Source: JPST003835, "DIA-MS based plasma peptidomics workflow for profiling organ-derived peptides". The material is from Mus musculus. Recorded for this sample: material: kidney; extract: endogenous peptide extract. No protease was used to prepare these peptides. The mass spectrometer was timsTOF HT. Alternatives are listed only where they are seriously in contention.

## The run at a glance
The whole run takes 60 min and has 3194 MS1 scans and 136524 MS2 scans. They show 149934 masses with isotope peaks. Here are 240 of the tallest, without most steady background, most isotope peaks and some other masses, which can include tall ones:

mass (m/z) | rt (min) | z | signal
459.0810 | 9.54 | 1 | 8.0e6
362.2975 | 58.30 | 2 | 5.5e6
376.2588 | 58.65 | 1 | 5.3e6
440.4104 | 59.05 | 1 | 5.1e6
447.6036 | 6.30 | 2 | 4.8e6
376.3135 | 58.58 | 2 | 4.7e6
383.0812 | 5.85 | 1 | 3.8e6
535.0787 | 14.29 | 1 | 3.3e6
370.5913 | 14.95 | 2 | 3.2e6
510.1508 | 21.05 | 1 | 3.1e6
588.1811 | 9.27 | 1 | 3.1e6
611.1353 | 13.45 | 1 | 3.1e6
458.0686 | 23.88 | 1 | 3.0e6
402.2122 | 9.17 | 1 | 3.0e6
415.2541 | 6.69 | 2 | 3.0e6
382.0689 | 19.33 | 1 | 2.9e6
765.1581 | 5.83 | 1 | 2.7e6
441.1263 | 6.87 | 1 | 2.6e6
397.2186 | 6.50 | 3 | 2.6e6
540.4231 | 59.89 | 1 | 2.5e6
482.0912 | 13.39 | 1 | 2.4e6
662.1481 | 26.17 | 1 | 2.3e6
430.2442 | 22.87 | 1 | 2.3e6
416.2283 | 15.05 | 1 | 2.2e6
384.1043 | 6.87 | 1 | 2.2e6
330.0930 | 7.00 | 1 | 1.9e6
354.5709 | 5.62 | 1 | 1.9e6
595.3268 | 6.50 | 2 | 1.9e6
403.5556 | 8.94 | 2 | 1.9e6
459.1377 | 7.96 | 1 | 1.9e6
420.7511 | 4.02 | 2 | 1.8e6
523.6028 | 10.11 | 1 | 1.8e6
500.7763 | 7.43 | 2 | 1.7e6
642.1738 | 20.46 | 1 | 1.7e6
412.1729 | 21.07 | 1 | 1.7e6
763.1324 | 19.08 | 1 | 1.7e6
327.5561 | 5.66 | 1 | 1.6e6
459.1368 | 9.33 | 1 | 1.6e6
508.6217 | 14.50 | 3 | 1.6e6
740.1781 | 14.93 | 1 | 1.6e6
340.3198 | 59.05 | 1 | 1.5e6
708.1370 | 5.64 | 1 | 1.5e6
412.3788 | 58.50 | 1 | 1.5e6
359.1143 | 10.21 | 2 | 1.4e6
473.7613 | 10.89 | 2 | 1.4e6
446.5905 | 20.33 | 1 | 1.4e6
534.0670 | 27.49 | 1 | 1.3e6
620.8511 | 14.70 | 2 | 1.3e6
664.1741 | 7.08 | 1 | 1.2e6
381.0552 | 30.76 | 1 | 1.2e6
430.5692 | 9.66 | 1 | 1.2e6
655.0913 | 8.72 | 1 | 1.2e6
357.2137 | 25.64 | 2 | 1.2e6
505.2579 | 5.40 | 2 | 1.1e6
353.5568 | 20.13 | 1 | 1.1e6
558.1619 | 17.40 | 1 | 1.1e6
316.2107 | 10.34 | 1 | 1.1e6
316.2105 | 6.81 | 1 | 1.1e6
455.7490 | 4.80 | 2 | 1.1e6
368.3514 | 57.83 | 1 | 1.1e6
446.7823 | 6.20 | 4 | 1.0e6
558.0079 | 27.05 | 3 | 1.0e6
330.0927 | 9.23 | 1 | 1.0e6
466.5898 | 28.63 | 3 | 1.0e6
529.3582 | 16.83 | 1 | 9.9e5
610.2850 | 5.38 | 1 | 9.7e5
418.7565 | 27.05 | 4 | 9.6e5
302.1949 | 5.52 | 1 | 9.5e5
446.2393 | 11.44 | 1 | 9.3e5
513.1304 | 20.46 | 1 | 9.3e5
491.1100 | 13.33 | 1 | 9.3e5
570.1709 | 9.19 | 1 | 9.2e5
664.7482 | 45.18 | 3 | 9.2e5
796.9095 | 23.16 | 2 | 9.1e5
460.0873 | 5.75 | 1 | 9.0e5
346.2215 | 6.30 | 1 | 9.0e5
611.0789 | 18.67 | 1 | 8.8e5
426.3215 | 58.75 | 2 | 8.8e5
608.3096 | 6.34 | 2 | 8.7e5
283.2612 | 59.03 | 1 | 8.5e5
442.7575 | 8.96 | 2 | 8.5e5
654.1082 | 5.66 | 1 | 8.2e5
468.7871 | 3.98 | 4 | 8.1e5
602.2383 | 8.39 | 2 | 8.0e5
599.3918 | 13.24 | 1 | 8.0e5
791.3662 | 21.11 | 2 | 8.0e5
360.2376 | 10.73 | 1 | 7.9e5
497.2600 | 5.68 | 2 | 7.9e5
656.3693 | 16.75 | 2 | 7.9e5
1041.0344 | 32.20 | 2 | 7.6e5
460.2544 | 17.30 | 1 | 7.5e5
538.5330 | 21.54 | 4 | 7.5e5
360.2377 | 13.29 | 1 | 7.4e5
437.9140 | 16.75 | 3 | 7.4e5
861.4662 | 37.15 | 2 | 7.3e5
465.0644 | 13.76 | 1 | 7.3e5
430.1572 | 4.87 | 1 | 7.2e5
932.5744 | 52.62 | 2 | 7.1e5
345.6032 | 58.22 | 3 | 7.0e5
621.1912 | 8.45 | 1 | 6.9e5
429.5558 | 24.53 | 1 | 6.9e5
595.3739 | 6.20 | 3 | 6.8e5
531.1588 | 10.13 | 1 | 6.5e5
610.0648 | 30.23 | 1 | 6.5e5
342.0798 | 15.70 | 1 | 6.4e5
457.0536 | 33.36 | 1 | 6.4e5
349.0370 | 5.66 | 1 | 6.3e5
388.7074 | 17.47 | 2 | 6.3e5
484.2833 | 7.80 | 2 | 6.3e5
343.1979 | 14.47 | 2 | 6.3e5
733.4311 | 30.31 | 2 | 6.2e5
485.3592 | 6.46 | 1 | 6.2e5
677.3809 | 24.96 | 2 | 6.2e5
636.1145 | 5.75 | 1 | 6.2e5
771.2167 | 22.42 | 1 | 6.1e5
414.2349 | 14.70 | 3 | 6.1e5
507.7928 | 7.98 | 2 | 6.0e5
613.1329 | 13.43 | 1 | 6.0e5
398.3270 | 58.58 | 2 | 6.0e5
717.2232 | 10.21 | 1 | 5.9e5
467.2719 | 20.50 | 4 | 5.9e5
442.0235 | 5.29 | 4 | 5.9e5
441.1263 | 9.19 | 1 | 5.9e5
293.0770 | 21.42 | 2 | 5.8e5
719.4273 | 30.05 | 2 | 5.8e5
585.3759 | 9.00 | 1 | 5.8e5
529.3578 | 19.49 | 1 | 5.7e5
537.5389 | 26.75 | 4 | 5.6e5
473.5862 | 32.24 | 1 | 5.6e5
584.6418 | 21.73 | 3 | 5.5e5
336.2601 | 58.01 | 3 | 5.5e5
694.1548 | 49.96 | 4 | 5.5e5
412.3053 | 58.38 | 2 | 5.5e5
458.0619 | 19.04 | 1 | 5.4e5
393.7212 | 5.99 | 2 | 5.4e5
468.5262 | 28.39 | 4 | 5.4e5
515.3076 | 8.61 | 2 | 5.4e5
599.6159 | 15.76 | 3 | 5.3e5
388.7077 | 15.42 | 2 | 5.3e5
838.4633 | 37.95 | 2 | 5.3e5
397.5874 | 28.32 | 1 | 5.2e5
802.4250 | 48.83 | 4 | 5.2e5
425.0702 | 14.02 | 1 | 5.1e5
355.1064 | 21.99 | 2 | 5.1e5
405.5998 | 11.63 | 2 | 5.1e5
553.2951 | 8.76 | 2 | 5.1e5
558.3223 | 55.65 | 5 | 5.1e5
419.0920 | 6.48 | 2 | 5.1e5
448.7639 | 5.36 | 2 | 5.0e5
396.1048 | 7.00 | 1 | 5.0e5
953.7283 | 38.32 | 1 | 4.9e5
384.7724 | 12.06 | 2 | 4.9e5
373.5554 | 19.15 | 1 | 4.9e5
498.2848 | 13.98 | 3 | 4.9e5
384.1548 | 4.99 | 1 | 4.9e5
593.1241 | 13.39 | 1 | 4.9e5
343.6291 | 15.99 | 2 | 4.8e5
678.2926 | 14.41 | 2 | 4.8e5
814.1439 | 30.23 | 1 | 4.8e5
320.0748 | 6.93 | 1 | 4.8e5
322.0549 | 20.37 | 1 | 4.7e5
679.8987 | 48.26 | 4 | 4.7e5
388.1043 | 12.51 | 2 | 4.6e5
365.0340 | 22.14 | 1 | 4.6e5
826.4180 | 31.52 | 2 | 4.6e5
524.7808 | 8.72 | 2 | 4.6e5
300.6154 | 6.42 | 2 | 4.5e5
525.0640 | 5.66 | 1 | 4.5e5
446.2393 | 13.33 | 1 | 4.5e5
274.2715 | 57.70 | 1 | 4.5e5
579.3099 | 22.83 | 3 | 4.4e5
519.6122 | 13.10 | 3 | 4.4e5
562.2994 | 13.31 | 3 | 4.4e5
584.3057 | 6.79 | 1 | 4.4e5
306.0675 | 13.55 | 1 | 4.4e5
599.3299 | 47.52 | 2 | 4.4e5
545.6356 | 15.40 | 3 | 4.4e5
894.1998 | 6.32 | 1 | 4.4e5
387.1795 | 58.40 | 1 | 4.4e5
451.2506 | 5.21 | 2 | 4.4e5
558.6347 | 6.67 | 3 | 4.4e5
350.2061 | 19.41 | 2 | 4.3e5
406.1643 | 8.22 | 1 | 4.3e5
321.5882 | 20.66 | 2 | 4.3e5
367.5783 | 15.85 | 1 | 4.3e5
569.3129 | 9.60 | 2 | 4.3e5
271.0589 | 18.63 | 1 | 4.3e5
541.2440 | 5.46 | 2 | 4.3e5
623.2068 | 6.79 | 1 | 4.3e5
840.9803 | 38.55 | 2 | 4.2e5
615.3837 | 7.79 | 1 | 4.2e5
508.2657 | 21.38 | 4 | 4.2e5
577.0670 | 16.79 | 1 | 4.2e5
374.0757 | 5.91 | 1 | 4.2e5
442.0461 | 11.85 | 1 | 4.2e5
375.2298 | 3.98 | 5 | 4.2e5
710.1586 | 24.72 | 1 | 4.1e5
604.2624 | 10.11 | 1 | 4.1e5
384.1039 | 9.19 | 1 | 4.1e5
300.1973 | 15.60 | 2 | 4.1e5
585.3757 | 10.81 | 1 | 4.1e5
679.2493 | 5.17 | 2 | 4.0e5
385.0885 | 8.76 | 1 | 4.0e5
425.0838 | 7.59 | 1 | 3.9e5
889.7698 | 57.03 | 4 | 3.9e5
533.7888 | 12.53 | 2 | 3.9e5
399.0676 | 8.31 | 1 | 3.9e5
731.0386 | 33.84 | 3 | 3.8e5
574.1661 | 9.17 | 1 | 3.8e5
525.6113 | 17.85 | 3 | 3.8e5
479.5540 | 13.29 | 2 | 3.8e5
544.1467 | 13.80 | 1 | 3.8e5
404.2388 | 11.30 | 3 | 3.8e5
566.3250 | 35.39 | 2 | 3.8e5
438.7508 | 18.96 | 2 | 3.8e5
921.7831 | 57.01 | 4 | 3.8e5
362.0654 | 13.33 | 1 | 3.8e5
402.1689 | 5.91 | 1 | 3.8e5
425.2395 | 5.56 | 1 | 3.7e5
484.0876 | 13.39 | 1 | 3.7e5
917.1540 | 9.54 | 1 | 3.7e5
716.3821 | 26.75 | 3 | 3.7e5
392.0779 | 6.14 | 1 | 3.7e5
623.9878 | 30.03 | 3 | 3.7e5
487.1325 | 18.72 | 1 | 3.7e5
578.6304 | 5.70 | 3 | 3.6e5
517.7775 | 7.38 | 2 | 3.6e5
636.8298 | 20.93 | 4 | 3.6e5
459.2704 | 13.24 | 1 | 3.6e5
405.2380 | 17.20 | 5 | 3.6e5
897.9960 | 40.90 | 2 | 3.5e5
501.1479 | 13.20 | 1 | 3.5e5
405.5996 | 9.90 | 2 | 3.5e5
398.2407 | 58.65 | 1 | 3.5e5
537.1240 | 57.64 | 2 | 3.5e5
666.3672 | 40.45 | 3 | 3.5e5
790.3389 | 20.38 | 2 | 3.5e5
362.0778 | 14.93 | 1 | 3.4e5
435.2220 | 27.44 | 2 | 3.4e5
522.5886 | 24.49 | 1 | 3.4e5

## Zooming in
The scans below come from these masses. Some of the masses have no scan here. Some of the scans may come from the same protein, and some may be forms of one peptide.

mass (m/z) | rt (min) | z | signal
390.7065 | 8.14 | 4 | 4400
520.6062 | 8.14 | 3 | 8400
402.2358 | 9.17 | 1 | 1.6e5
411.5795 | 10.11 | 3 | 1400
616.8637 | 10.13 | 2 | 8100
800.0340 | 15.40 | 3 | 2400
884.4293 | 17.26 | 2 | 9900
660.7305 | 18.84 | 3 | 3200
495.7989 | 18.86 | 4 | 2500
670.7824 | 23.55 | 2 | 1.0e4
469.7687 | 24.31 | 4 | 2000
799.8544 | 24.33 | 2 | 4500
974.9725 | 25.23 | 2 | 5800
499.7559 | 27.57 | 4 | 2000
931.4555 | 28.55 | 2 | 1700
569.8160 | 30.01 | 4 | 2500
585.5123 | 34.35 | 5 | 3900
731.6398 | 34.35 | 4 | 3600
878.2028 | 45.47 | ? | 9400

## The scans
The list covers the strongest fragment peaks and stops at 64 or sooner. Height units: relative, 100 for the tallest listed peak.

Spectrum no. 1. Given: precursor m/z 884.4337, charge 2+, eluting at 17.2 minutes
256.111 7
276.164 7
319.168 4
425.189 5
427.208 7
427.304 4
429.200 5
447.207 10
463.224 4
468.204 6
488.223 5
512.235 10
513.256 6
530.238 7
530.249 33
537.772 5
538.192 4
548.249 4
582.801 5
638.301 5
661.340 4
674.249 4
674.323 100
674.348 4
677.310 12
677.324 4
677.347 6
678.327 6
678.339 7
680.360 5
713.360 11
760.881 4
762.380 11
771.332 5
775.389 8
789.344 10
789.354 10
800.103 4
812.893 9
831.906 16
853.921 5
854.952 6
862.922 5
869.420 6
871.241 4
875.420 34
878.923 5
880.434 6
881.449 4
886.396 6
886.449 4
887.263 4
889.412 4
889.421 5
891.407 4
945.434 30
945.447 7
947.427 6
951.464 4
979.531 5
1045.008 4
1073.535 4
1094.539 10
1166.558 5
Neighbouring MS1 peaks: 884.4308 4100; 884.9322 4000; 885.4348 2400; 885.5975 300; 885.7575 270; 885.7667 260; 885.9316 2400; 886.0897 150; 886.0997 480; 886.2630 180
Candidates, best first:
  [Acetyl]-TTTTTFKGVDPNSRNS (0.99)
Peak annotations: b4-H2O 429.20, b4 447.21, y4 463.22, b5-H2O 530.25, b5 548.25, y12++ 661.34, y6 674.32, b6-H2O 677.31, y14++ 762.38, y7-H2O 771.33, y7 789.34, y15++ 812.89, b15++ 831.91, precursor-H2O++ 875.42, b8 880.43, y9 945.43, y10 1073.54, b10 1094.54

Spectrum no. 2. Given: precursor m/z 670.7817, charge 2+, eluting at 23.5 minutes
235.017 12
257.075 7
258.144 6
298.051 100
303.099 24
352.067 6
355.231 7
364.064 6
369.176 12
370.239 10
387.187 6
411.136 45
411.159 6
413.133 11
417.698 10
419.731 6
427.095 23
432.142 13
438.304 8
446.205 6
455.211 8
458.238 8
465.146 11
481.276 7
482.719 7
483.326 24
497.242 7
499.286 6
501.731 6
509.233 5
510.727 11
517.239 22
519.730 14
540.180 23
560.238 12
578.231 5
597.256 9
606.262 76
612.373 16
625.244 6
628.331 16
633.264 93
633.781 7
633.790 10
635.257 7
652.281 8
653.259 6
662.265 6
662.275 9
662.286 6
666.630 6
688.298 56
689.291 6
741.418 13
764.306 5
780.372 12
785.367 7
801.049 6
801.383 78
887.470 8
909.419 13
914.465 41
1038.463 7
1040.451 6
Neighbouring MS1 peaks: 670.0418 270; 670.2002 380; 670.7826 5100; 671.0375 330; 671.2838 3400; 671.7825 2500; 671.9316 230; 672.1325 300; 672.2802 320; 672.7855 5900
Candidates, best first:
  [Acetyl]-EMEKEFEEID (0.25)
  anything else (0.75)
Peak annotations: b2 303.10, b3 432.14, y7-H2O++ 446.21, y7++ 455.21, y8-H2O++ 510.73, y8++ 519.73, b4 560.24, y5 652.28, precursor-NH3++ 662.27, b5 689.29, y7 909.42, y8 1038.46

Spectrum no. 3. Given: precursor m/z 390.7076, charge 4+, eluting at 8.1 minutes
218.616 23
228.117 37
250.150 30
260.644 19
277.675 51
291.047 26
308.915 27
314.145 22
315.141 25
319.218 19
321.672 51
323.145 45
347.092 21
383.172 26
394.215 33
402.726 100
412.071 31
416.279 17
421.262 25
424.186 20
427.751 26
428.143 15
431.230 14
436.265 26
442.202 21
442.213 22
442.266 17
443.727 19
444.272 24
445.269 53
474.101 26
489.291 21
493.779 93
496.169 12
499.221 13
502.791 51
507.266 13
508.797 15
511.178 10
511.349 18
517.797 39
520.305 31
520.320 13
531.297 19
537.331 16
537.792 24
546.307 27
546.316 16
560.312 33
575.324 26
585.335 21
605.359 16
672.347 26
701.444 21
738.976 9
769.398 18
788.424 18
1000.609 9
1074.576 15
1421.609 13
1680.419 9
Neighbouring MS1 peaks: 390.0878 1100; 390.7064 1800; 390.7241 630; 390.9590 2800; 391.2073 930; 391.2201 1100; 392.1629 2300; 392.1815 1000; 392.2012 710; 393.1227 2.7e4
Candidates, best first:
  RLQRYSLSGGGASAH (0.90)
Peak annotations: b4++ 277.68, y3 314.15, b6-NH3++ 394.22, b6++ 402.73, y5-H2O 424.19, y5 442.20, b8-H2O++ 493.78, y6 499.22, b8++ 502.79, b9++ 531.30, b4-NH3 537.33

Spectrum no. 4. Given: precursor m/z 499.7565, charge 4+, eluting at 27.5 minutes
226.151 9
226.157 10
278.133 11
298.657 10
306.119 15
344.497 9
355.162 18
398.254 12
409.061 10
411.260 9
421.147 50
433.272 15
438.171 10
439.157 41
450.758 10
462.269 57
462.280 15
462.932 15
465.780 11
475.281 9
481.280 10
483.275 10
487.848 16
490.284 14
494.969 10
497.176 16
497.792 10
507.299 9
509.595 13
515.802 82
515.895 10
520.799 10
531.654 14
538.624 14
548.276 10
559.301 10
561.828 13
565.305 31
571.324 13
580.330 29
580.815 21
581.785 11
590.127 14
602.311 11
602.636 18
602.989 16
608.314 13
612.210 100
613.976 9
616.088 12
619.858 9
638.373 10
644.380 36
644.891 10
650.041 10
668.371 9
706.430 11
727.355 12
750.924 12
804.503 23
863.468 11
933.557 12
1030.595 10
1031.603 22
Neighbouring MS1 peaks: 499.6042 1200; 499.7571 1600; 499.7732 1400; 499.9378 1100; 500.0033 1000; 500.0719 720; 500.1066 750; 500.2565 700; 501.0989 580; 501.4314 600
Candidates, best first:
  [Acetyl]-MEGHDPKEPEQLRKLF (0.99)
Peak annotations: y5+++ 226.16, b9+++ 355.16, int. EGHD 439.16, y11+++ 462.27, b4 497.18, y8-NH3++ 507.30, y8++ 515.80, y14+++ 565.31, y9-H2O++ 571.32, y9++ 580.33, y15+++ 608.31, b5 612.21, y10++ 644.38, y6 804.50, y7 933.56, y8 1030.60

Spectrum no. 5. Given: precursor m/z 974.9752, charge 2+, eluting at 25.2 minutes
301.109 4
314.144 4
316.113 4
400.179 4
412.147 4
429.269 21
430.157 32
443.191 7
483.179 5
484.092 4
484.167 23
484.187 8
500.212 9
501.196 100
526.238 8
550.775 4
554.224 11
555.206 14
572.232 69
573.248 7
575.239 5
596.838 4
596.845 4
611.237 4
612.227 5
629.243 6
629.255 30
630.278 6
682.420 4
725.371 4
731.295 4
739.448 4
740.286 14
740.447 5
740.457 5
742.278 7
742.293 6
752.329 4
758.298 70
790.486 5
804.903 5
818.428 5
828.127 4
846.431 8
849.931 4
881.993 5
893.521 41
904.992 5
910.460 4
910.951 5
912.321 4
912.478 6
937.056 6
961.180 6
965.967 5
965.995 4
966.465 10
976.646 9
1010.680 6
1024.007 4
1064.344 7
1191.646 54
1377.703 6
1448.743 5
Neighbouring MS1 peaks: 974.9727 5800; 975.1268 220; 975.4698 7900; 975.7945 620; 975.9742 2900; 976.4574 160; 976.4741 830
Candidates, best first:
  [Acetyl]-SEGNAAGEPSNPGGPRPLLS (0.99)
Peak annotations: int. GNAA 314.14, b3 316.11, b4-H2O 412.15, y4 429.27, b4 430.16, b5-H2O 483.18, b5-NH3 484.17, b5 501.20, b6-H2O 554.22, b6-NH3 555.21, b6 572.23, b7-H2O 611.24, b7-NH3 612.23, b7 629.26, y6 682.42, y7 739.45, b8-H2O 740.29, b16-NH3++ 752.33, b8 758.30, y9 893.52, y19++ 910.46, precursor-H2O++ 965.97, precursor-NH3++ 966.47, y12 1191.65, y14 1377.70, y15 1448.74

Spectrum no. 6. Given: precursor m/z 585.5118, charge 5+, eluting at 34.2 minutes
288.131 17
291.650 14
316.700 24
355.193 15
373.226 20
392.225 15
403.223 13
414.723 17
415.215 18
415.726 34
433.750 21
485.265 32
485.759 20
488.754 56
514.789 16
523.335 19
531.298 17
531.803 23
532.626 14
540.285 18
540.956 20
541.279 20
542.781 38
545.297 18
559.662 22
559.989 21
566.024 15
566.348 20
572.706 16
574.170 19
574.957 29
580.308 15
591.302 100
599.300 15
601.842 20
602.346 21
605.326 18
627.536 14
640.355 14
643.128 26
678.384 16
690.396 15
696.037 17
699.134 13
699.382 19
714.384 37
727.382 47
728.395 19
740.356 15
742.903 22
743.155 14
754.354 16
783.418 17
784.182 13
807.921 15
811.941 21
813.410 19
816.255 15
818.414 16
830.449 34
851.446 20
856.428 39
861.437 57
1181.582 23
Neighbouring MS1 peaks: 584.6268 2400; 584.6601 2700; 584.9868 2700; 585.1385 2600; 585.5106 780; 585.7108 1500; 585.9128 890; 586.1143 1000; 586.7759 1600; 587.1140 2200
Candidates, best first:
  MKIDIHTHILPKEWPDLEKRFGYG (0.90)
Peak annotations: b3 373.23, y8++ 485.27, b8++ 488.75, int. PKEW 541.28, y9++ 542.78, b9++ 545.30, y10++ 591.30, y5 599.30, b10++ 601.84, b10++ isotope 602.35, y6 727.38, y12-NH3++ 740.36, y7 856.43, y14++ 861.44, y10 1181.58

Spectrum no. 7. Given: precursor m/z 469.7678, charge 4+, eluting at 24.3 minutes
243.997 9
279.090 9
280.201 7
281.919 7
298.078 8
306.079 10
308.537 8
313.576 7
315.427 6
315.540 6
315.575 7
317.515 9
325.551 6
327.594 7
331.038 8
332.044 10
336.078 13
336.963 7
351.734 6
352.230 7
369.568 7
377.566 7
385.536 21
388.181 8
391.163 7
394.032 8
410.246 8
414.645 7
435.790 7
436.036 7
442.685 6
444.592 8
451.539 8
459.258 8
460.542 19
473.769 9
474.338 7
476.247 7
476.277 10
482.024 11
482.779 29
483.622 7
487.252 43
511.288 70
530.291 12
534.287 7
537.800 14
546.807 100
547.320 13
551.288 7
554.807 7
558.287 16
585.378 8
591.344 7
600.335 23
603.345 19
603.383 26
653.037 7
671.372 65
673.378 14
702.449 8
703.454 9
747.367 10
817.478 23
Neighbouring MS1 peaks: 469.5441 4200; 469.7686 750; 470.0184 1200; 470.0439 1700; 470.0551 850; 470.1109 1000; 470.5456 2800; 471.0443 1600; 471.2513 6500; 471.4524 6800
Candidates, best first:
  SGDKVLALAGFDVEKAKK (0.99)
Peak annotations: y6++ 351.73, b4 388.18, int. AGFD 391.16, a5 459.26, y8-H2O++ 473.77, y4 474.34, y8++ 482.78, b5 487.25, y9++ 511.29, b11++ 530.29, y10-H2O++ 537.80, y10++ 546.81, y5-H2O 585.38, b6 600.34, y11++ 603.35, y5 603.38, b7 671.37, y6 702.45, y7 817.48

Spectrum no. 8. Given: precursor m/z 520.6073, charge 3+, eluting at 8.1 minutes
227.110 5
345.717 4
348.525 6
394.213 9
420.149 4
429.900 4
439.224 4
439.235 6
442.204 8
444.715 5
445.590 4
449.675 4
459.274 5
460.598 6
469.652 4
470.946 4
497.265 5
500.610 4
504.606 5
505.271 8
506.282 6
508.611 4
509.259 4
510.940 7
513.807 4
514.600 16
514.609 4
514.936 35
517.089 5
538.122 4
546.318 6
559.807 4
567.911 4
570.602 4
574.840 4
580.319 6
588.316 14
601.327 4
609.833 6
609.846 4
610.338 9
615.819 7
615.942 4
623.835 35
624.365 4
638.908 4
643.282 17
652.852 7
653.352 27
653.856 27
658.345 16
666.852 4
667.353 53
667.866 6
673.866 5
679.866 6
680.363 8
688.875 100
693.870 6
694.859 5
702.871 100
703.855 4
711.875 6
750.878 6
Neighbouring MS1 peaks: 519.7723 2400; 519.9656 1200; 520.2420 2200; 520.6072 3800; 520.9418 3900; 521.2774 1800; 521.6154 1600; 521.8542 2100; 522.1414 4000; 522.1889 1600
Candidates, best first:
  RLQRYSLSGGGASAH (0.90)
Peak annotations: y2 227.11, b6-NH3++ 394.21, y5 442.20, b7++ 459.27, precursor-H2O+++ 514.60, precursor-NH3+++ 514.94, b10++ 559.81, b11++ 588.32, b12++ 623.84, y8 643.28, b13-H2O++ 658.35, b13++ 667.35, b14-H2O++ 693.87, b14++ 702.87

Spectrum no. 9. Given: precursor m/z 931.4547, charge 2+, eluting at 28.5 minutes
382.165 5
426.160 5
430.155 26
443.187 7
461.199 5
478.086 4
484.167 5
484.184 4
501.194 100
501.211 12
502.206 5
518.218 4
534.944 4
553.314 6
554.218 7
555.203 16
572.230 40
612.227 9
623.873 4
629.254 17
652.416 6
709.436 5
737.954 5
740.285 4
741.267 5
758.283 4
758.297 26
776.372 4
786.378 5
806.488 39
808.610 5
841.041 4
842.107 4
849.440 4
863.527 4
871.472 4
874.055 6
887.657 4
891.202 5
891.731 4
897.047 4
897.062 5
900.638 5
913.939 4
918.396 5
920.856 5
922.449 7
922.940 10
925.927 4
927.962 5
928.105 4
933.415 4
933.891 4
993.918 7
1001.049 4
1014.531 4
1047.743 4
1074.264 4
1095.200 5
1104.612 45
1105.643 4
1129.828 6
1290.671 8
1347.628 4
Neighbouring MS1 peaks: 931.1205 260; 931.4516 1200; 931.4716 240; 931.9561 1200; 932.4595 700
Relative to scan 5, the neutral mass is about 87.04 Da lighter. The peaks in common include scan 5's b4, b5, b6, b7 and b8. Moved by the same mass: scan 5's y7 to 652.42 (y6 here), y9 to 806.49 (y8 here), y12 to 1104.61 (y11 here), y14 to 1290.67 (y13 here).
Candidates, best first:
  [Acetyl]-SEGNAAGEPSNPGGPRPLL (0.90)
Peak annotations: b4 430.16, b5-NH3 484.17, b5 501.19, b6-H2O 554.22, b6-NH3 555.20, b6 572.23, b7-NH3 612.23, b7 629.25, y6 652.42, y7 709.44, b8-H2O 740.29, b8-NH3 741.27, b8 758.30, y8 806.49, precursor-H2O++ 922.45, precursor-NH3++ 922.94, y11 1104.61, y13 1290.67

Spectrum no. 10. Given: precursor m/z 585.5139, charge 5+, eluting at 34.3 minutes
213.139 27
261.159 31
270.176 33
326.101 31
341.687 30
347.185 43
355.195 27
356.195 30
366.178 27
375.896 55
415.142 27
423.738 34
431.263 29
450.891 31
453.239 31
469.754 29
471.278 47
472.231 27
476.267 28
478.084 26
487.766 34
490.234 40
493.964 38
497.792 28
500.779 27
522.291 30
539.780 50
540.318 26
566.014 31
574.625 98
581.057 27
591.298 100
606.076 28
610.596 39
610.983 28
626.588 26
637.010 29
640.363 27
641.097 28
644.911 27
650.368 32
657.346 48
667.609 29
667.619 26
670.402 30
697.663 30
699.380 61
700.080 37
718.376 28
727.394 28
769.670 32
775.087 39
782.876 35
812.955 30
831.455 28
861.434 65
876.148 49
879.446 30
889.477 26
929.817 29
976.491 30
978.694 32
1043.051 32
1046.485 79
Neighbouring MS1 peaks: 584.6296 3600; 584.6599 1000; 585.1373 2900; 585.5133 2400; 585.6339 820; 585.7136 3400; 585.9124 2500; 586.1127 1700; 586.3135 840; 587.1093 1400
The same precursor as scan 6 and at about the same time. Recurring here: that scan's y6, y10++ and y14++.
Candidates, best first:
  MKIDIHTHILPKEWPDLEKRFGYG (0.90)
Peak annotations: b3-NH3 356.20, y14+++ 574.63, y10++ 591.30, b11++ 650.37, y6 727.39, y14++ 861.43, b8 976.49, y17++ 1043.05

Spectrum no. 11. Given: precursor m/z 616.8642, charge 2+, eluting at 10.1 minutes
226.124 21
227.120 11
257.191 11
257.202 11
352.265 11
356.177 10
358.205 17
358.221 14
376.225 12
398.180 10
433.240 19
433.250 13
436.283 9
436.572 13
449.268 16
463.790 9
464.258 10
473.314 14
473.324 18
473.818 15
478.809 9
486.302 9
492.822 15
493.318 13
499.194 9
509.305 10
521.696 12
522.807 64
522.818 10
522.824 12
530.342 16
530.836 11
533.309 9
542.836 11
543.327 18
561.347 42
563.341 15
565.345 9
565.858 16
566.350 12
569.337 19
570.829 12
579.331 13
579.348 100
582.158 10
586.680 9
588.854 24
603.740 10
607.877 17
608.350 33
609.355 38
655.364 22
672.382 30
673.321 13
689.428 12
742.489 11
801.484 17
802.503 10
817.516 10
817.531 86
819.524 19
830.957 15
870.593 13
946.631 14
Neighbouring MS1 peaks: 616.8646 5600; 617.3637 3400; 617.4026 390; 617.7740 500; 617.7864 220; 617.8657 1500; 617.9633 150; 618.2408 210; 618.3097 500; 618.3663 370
Candidates, best first:
  [Acetyl]-MNKKKKPFLG (0.99)
Peak annotations: b3-H2O 398.18, y4 433.24, b7++ 449.27, y8++ 473.31, y8++ isotope 473.82, b8++ 522.81, y9++ 530.34, y5 561.35, b9-NH3++ 570.83, b9++ 579.35, precursor-NH3++ 608.35, b5-NH3 655.36, b5 672.38, y6 689.43, y7 817.53

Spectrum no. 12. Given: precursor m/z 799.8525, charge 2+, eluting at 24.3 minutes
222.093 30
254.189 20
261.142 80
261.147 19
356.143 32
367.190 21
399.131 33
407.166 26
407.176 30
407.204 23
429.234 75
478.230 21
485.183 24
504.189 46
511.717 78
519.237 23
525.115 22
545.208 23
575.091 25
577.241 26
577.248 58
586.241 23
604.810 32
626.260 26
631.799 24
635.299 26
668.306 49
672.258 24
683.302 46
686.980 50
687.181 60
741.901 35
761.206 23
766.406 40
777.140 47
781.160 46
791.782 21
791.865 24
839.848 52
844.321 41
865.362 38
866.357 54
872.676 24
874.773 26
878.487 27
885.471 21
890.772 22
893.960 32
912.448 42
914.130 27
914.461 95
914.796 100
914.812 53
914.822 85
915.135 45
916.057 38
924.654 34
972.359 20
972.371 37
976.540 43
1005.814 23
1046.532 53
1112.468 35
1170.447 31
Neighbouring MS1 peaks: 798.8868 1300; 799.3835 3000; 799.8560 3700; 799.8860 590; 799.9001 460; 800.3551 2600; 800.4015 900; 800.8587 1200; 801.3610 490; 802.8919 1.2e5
Candidates, best first:
  WDSNPEDQPTPAIE (0.90)
Peak annotations: y2 261.14, y4 429.23, b4-H2O 485.18, b7 844.32, b8 972.37, b10 1170.45

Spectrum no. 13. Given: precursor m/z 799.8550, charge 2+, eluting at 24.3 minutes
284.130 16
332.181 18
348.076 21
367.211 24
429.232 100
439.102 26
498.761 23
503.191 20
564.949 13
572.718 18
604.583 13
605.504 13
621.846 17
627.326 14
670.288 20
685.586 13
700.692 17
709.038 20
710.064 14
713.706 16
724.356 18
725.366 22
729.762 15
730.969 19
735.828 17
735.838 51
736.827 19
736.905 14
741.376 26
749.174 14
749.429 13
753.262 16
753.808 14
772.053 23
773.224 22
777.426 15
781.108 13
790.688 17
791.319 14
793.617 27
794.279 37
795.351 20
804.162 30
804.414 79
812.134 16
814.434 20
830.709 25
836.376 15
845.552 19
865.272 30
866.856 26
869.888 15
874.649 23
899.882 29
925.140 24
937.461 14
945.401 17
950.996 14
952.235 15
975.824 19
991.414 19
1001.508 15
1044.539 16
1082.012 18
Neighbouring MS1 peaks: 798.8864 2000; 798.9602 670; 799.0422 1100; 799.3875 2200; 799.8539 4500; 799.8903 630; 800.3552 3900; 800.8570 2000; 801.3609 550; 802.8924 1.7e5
Candidates, best first:
  WDSNPEDQPTPAIE (0.90)
Peak annotations: y3 332.18, y4 429.23, b4 503.19, y6 627.33

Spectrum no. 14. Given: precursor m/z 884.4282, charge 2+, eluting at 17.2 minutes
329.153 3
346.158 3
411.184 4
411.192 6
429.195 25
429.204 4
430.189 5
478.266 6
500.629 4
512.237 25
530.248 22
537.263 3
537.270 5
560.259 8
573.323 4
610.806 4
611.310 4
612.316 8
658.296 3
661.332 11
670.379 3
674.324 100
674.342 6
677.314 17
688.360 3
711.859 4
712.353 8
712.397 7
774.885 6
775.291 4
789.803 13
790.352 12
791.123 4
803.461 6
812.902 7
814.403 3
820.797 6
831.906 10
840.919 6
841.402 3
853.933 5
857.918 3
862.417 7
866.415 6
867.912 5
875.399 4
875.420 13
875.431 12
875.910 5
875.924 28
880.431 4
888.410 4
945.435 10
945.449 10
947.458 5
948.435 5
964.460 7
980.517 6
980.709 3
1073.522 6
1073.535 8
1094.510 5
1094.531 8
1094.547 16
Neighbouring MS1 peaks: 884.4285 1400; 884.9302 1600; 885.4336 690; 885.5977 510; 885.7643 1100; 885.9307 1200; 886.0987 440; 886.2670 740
Same precursor as scan 1 and at about the same time. The peaks in common include scan 1's b8, b10, b15++, y6, y9, y10, y12++ and y15++.
Candidates, best first:
  [Acetyl]-TTTTTFKGVDPNSRNS (0.99)
Peak annotations: b3 346.16, b4-H2O 429.20, int. TTFK 478.27, b5-H2O 530.25, y10++ 537.27, y11++ 610.81, y11++ isotope 611.31, y12++ 661.33, y6 674.32, b6-H2O 677.31, y13++ 711.86, b14++ 774.89, y15++ 812.90, b15++ 831.91, b8-H2O 862.42, precursor-H2O++ 875.42, precursor-NH3++ 875.91, b8 880.43, y8 888.41, y9 945.44, y10 1073.54, b10 1094.53

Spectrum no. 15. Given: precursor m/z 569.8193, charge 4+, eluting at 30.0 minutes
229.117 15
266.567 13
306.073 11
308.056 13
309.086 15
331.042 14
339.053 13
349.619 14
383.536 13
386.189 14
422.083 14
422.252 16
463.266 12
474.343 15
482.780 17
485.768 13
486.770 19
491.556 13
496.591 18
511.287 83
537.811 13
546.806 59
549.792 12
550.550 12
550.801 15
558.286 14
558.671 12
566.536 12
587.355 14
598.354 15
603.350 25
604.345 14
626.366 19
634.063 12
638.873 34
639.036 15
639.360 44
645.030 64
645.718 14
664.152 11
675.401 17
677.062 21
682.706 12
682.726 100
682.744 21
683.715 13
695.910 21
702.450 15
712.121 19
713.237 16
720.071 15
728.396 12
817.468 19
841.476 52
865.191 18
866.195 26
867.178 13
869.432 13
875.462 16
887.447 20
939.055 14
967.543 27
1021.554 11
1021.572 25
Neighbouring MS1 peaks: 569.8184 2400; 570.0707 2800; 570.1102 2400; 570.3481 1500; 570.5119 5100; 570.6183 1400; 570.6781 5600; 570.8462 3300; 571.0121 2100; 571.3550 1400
Against scan 7, this peptide measures about 400.21 Da heavier. The peaks in common include scan 7's y4, y6, y7, y8++, y9++, y10++ and y11++. Shifted by that mass: scan 7's b5 to 887.45 (b9 here).
Candidates, best first:
  TELGSGDKVLALAGFDVEKAKK (0.99)
Peak annotations: y4 474.34, y8++ 482.78, y9++ 511.29, y10-H2O++ 537.81, y10++ 546.81, y11++ 603.35, y12++ 638.87, y19+++ 645.03, y20+++ 682.73, y6 702.45, y7 817.47, b9-H2O 869.43, b9 887.45, y9 1021.57

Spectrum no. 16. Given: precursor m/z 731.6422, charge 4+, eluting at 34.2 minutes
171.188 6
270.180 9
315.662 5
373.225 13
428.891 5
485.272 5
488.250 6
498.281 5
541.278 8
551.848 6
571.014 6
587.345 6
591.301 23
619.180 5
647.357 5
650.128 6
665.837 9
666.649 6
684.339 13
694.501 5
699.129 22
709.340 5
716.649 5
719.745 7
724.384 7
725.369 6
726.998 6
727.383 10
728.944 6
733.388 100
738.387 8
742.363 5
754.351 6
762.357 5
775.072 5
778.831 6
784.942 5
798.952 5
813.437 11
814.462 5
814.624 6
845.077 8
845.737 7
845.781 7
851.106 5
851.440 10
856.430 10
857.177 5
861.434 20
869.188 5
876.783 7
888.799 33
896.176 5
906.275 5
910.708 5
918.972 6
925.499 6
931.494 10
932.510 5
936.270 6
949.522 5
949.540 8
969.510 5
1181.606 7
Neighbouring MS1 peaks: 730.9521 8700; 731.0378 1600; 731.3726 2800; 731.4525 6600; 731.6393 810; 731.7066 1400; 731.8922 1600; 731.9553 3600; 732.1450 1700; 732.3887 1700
The same neutral mass as scan 10, in a different charge state and at about the same time. Shared peaks include scan 10's y6, y10++ and y14++.
Candidates, best first:
  MKIDIHTHILPKEWPDLEKRFGYG (0.99)
Peak annotations: b3 373.23, b4 488.25, int. PKEW 541.28, y10++ 591.30, y11++ 684.34, y6 727.38, b6 738.39, y19+++ 775.07, y21+++ 851.11, y21+++ isotope 851.44, y7 856.43, y14++ 861.43, y22+++ 888.80, y23+++ 931.49, y8 969.51, y10 1181.61

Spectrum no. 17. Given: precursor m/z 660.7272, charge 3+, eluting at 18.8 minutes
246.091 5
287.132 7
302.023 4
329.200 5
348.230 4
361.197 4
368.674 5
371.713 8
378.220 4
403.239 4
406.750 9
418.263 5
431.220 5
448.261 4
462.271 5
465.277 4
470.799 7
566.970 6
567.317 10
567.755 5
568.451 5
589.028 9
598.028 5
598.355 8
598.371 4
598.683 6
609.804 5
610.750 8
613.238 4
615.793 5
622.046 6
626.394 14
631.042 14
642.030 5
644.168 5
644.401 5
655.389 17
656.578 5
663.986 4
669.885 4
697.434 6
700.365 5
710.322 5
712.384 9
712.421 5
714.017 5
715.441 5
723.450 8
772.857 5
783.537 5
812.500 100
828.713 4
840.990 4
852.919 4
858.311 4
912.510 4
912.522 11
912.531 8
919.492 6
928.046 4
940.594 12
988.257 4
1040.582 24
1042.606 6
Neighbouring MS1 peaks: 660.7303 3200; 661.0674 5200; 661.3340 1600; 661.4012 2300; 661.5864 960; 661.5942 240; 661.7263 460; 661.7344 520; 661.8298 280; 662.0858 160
Candidates, best first:
  AVSRVLAGSAQKPASRVLVA (0.90)
Peak annotations: int. SAQ 287.13, y8++ 406.75, b10-NH3++ 448.26, y9++ 470.80, b6 626.39, y6 644.40, b7 697.43, y7 715.44, y8 812.50, b10 912.52, y9 940.59, b11 1040.58

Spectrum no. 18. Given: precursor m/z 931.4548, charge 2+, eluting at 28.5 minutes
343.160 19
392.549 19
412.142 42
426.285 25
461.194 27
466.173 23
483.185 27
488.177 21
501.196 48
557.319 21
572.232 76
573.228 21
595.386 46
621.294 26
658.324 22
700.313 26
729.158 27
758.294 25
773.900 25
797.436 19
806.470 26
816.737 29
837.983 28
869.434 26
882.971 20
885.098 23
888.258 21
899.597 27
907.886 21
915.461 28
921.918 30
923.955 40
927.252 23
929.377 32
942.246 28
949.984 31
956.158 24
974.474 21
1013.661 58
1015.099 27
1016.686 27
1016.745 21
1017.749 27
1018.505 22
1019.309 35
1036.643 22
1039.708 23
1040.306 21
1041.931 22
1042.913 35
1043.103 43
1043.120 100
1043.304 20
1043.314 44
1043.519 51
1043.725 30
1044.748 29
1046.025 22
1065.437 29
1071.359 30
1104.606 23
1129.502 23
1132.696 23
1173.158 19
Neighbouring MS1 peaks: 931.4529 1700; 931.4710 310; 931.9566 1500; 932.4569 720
The same precursor as scan 9 and at about the same time. Shared peaks include that scan's b5, b6, b8 and y11.
Candidates, best first:
  [Acetyl]-SEGNAAGEPSNPGGPRPLL (0.90)
Peak annotations: b4-H2O 412.14, b5-H2O 483.19, b5 501.20, b6 572.23, y5 595.39, b8 758.29, y16++ 773.90, y11 1104.61

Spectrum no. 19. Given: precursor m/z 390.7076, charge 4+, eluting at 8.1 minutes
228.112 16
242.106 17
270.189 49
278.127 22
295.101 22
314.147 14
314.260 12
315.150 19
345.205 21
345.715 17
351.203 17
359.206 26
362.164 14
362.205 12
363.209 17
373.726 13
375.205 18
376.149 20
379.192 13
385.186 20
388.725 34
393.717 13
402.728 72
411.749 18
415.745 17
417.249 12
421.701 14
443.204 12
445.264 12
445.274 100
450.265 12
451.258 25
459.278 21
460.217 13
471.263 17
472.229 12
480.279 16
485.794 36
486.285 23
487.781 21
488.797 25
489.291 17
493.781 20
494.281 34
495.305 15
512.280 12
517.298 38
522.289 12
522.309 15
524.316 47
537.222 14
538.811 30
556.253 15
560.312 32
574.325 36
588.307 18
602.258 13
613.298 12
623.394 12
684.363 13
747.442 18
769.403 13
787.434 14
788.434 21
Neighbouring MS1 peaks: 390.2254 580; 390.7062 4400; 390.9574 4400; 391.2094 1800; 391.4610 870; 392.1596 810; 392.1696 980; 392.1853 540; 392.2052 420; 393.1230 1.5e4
Candidates, best first:
  RLQRYSLSGGGASAH (0.98)
Peak annotations: b2 270.19, y3 314.15, b5++ 359.21, y4 385.19, b6-H2O++ 393.72, b6++ 402.73, b7-H2O++ 450.27, b7++ 459.28, b8-H2O++ 493.78, b8-NH3++ 494.28, b9-H2O++ 522.29, y7 556.25, b11++ 588.31, b6-NH3 787.43

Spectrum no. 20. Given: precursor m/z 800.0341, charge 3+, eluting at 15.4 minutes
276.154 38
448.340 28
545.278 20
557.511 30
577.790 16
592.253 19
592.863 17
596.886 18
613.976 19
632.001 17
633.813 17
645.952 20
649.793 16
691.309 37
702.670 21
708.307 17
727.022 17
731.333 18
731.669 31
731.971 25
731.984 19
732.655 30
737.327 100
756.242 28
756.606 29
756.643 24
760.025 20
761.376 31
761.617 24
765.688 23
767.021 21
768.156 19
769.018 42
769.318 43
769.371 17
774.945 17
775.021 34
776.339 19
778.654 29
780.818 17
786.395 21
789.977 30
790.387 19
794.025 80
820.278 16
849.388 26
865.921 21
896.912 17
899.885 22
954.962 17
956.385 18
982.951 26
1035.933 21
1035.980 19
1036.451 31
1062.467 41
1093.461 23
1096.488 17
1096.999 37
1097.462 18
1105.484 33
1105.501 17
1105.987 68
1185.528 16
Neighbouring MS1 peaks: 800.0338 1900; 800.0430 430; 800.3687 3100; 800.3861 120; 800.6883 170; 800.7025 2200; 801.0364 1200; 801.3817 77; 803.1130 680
Candidates, best first:
  VLDPKEKMPDDGASGDHGDSASLG (0.45)
  anything else (0.55)
Peak annotations: y3 276.15, precursor-H2O+++ 794.03, b17++ 896.91, b19++ 982.95, y22++ 1093.46, b22-H2O++ 1096.49, b22-H2O++ isotope 1097.00, b22++ 1105.48, b22++ isotope 1105.99

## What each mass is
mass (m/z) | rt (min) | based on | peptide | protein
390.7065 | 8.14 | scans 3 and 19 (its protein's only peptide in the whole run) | RLQRYSLSGGGASAH | Stk24 (rests on one peptide)
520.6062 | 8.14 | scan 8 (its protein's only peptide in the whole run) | RLQRYSLSGGGASAH | Stk24 (rests on one peptide)
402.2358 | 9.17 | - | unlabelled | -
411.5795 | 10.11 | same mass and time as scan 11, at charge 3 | [Acetyl]-MNKKKKPFLG | Prpf6
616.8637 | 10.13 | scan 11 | [Acetyl]-MNKKKKPFLG | Prpf6
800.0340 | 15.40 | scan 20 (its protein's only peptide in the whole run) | VLDPKEKMPDDGASGDHGDSASLG (only a guess) | Slc11a2, if the peptide is right (rests on one peptide)
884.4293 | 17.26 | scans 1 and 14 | [Acetyl]-TTTTTFKGVDPNSRNS | Jpt1
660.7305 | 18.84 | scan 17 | AVSRVLAGSAQKPASRVLVA | Pdha1
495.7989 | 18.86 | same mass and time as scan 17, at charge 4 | AVSRVLAGSAQKPASRVLVA | Pdha1
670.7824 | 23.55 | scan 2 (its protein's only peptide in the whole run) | [Acetyl]-EMEKEFEEID (only a guess) | Ptpn1, if the peptide is right (rests on one peptide)
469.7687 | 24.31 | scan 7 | SGDKVLALAGFDVEKAKK | Lzic
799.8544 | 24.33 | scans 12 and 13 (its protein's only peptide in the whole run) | WDSNPEDQPTPAIE | Apoc3 (rests on one peptide)
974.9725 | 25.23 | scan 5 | [Acetyl]-SEGNAAGEPSNPGGPRPLLS | Polr3d
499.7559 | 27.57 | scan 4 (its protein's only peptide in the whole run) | [Acetyl]-MEGHDPKEPEQLRKLF | Heterogeneous nuclear ribonucleoprotein A3 (B2RXM2) (rests on one peptide)
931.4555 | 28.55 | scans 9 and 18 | [Acetyl]-SEGNAAGEPSNPGGPRPLL | Polr3d
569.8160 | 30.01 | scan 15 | TELGSGDKVLALAGFDVEKAKK | Lzic
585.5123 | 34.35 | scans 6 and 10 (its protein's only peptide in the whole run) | MKIDIHTHILPKEWPDLEKRFGYG | Acmsd (rests on one peptide)
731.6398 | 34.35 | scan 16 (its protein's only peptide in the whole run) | MKIDIHTHILPKEWPDLEKRFGYG | Acmsd (rests on one peptide)
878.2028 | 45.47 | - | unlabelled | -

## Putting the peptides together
- Scans 5, 9 and 18: 2 peptides of DNA-directed RNA polymerase III subunit RPC4 (Polr3d, Q91WD1). These scans cover residues 2-21 of its 398 residues.
- Scans 7 and 15: 2 peptides of Protein LZIC (Lzic, Q8K3C3). These scans cover residues 169-190 of its 190 residues.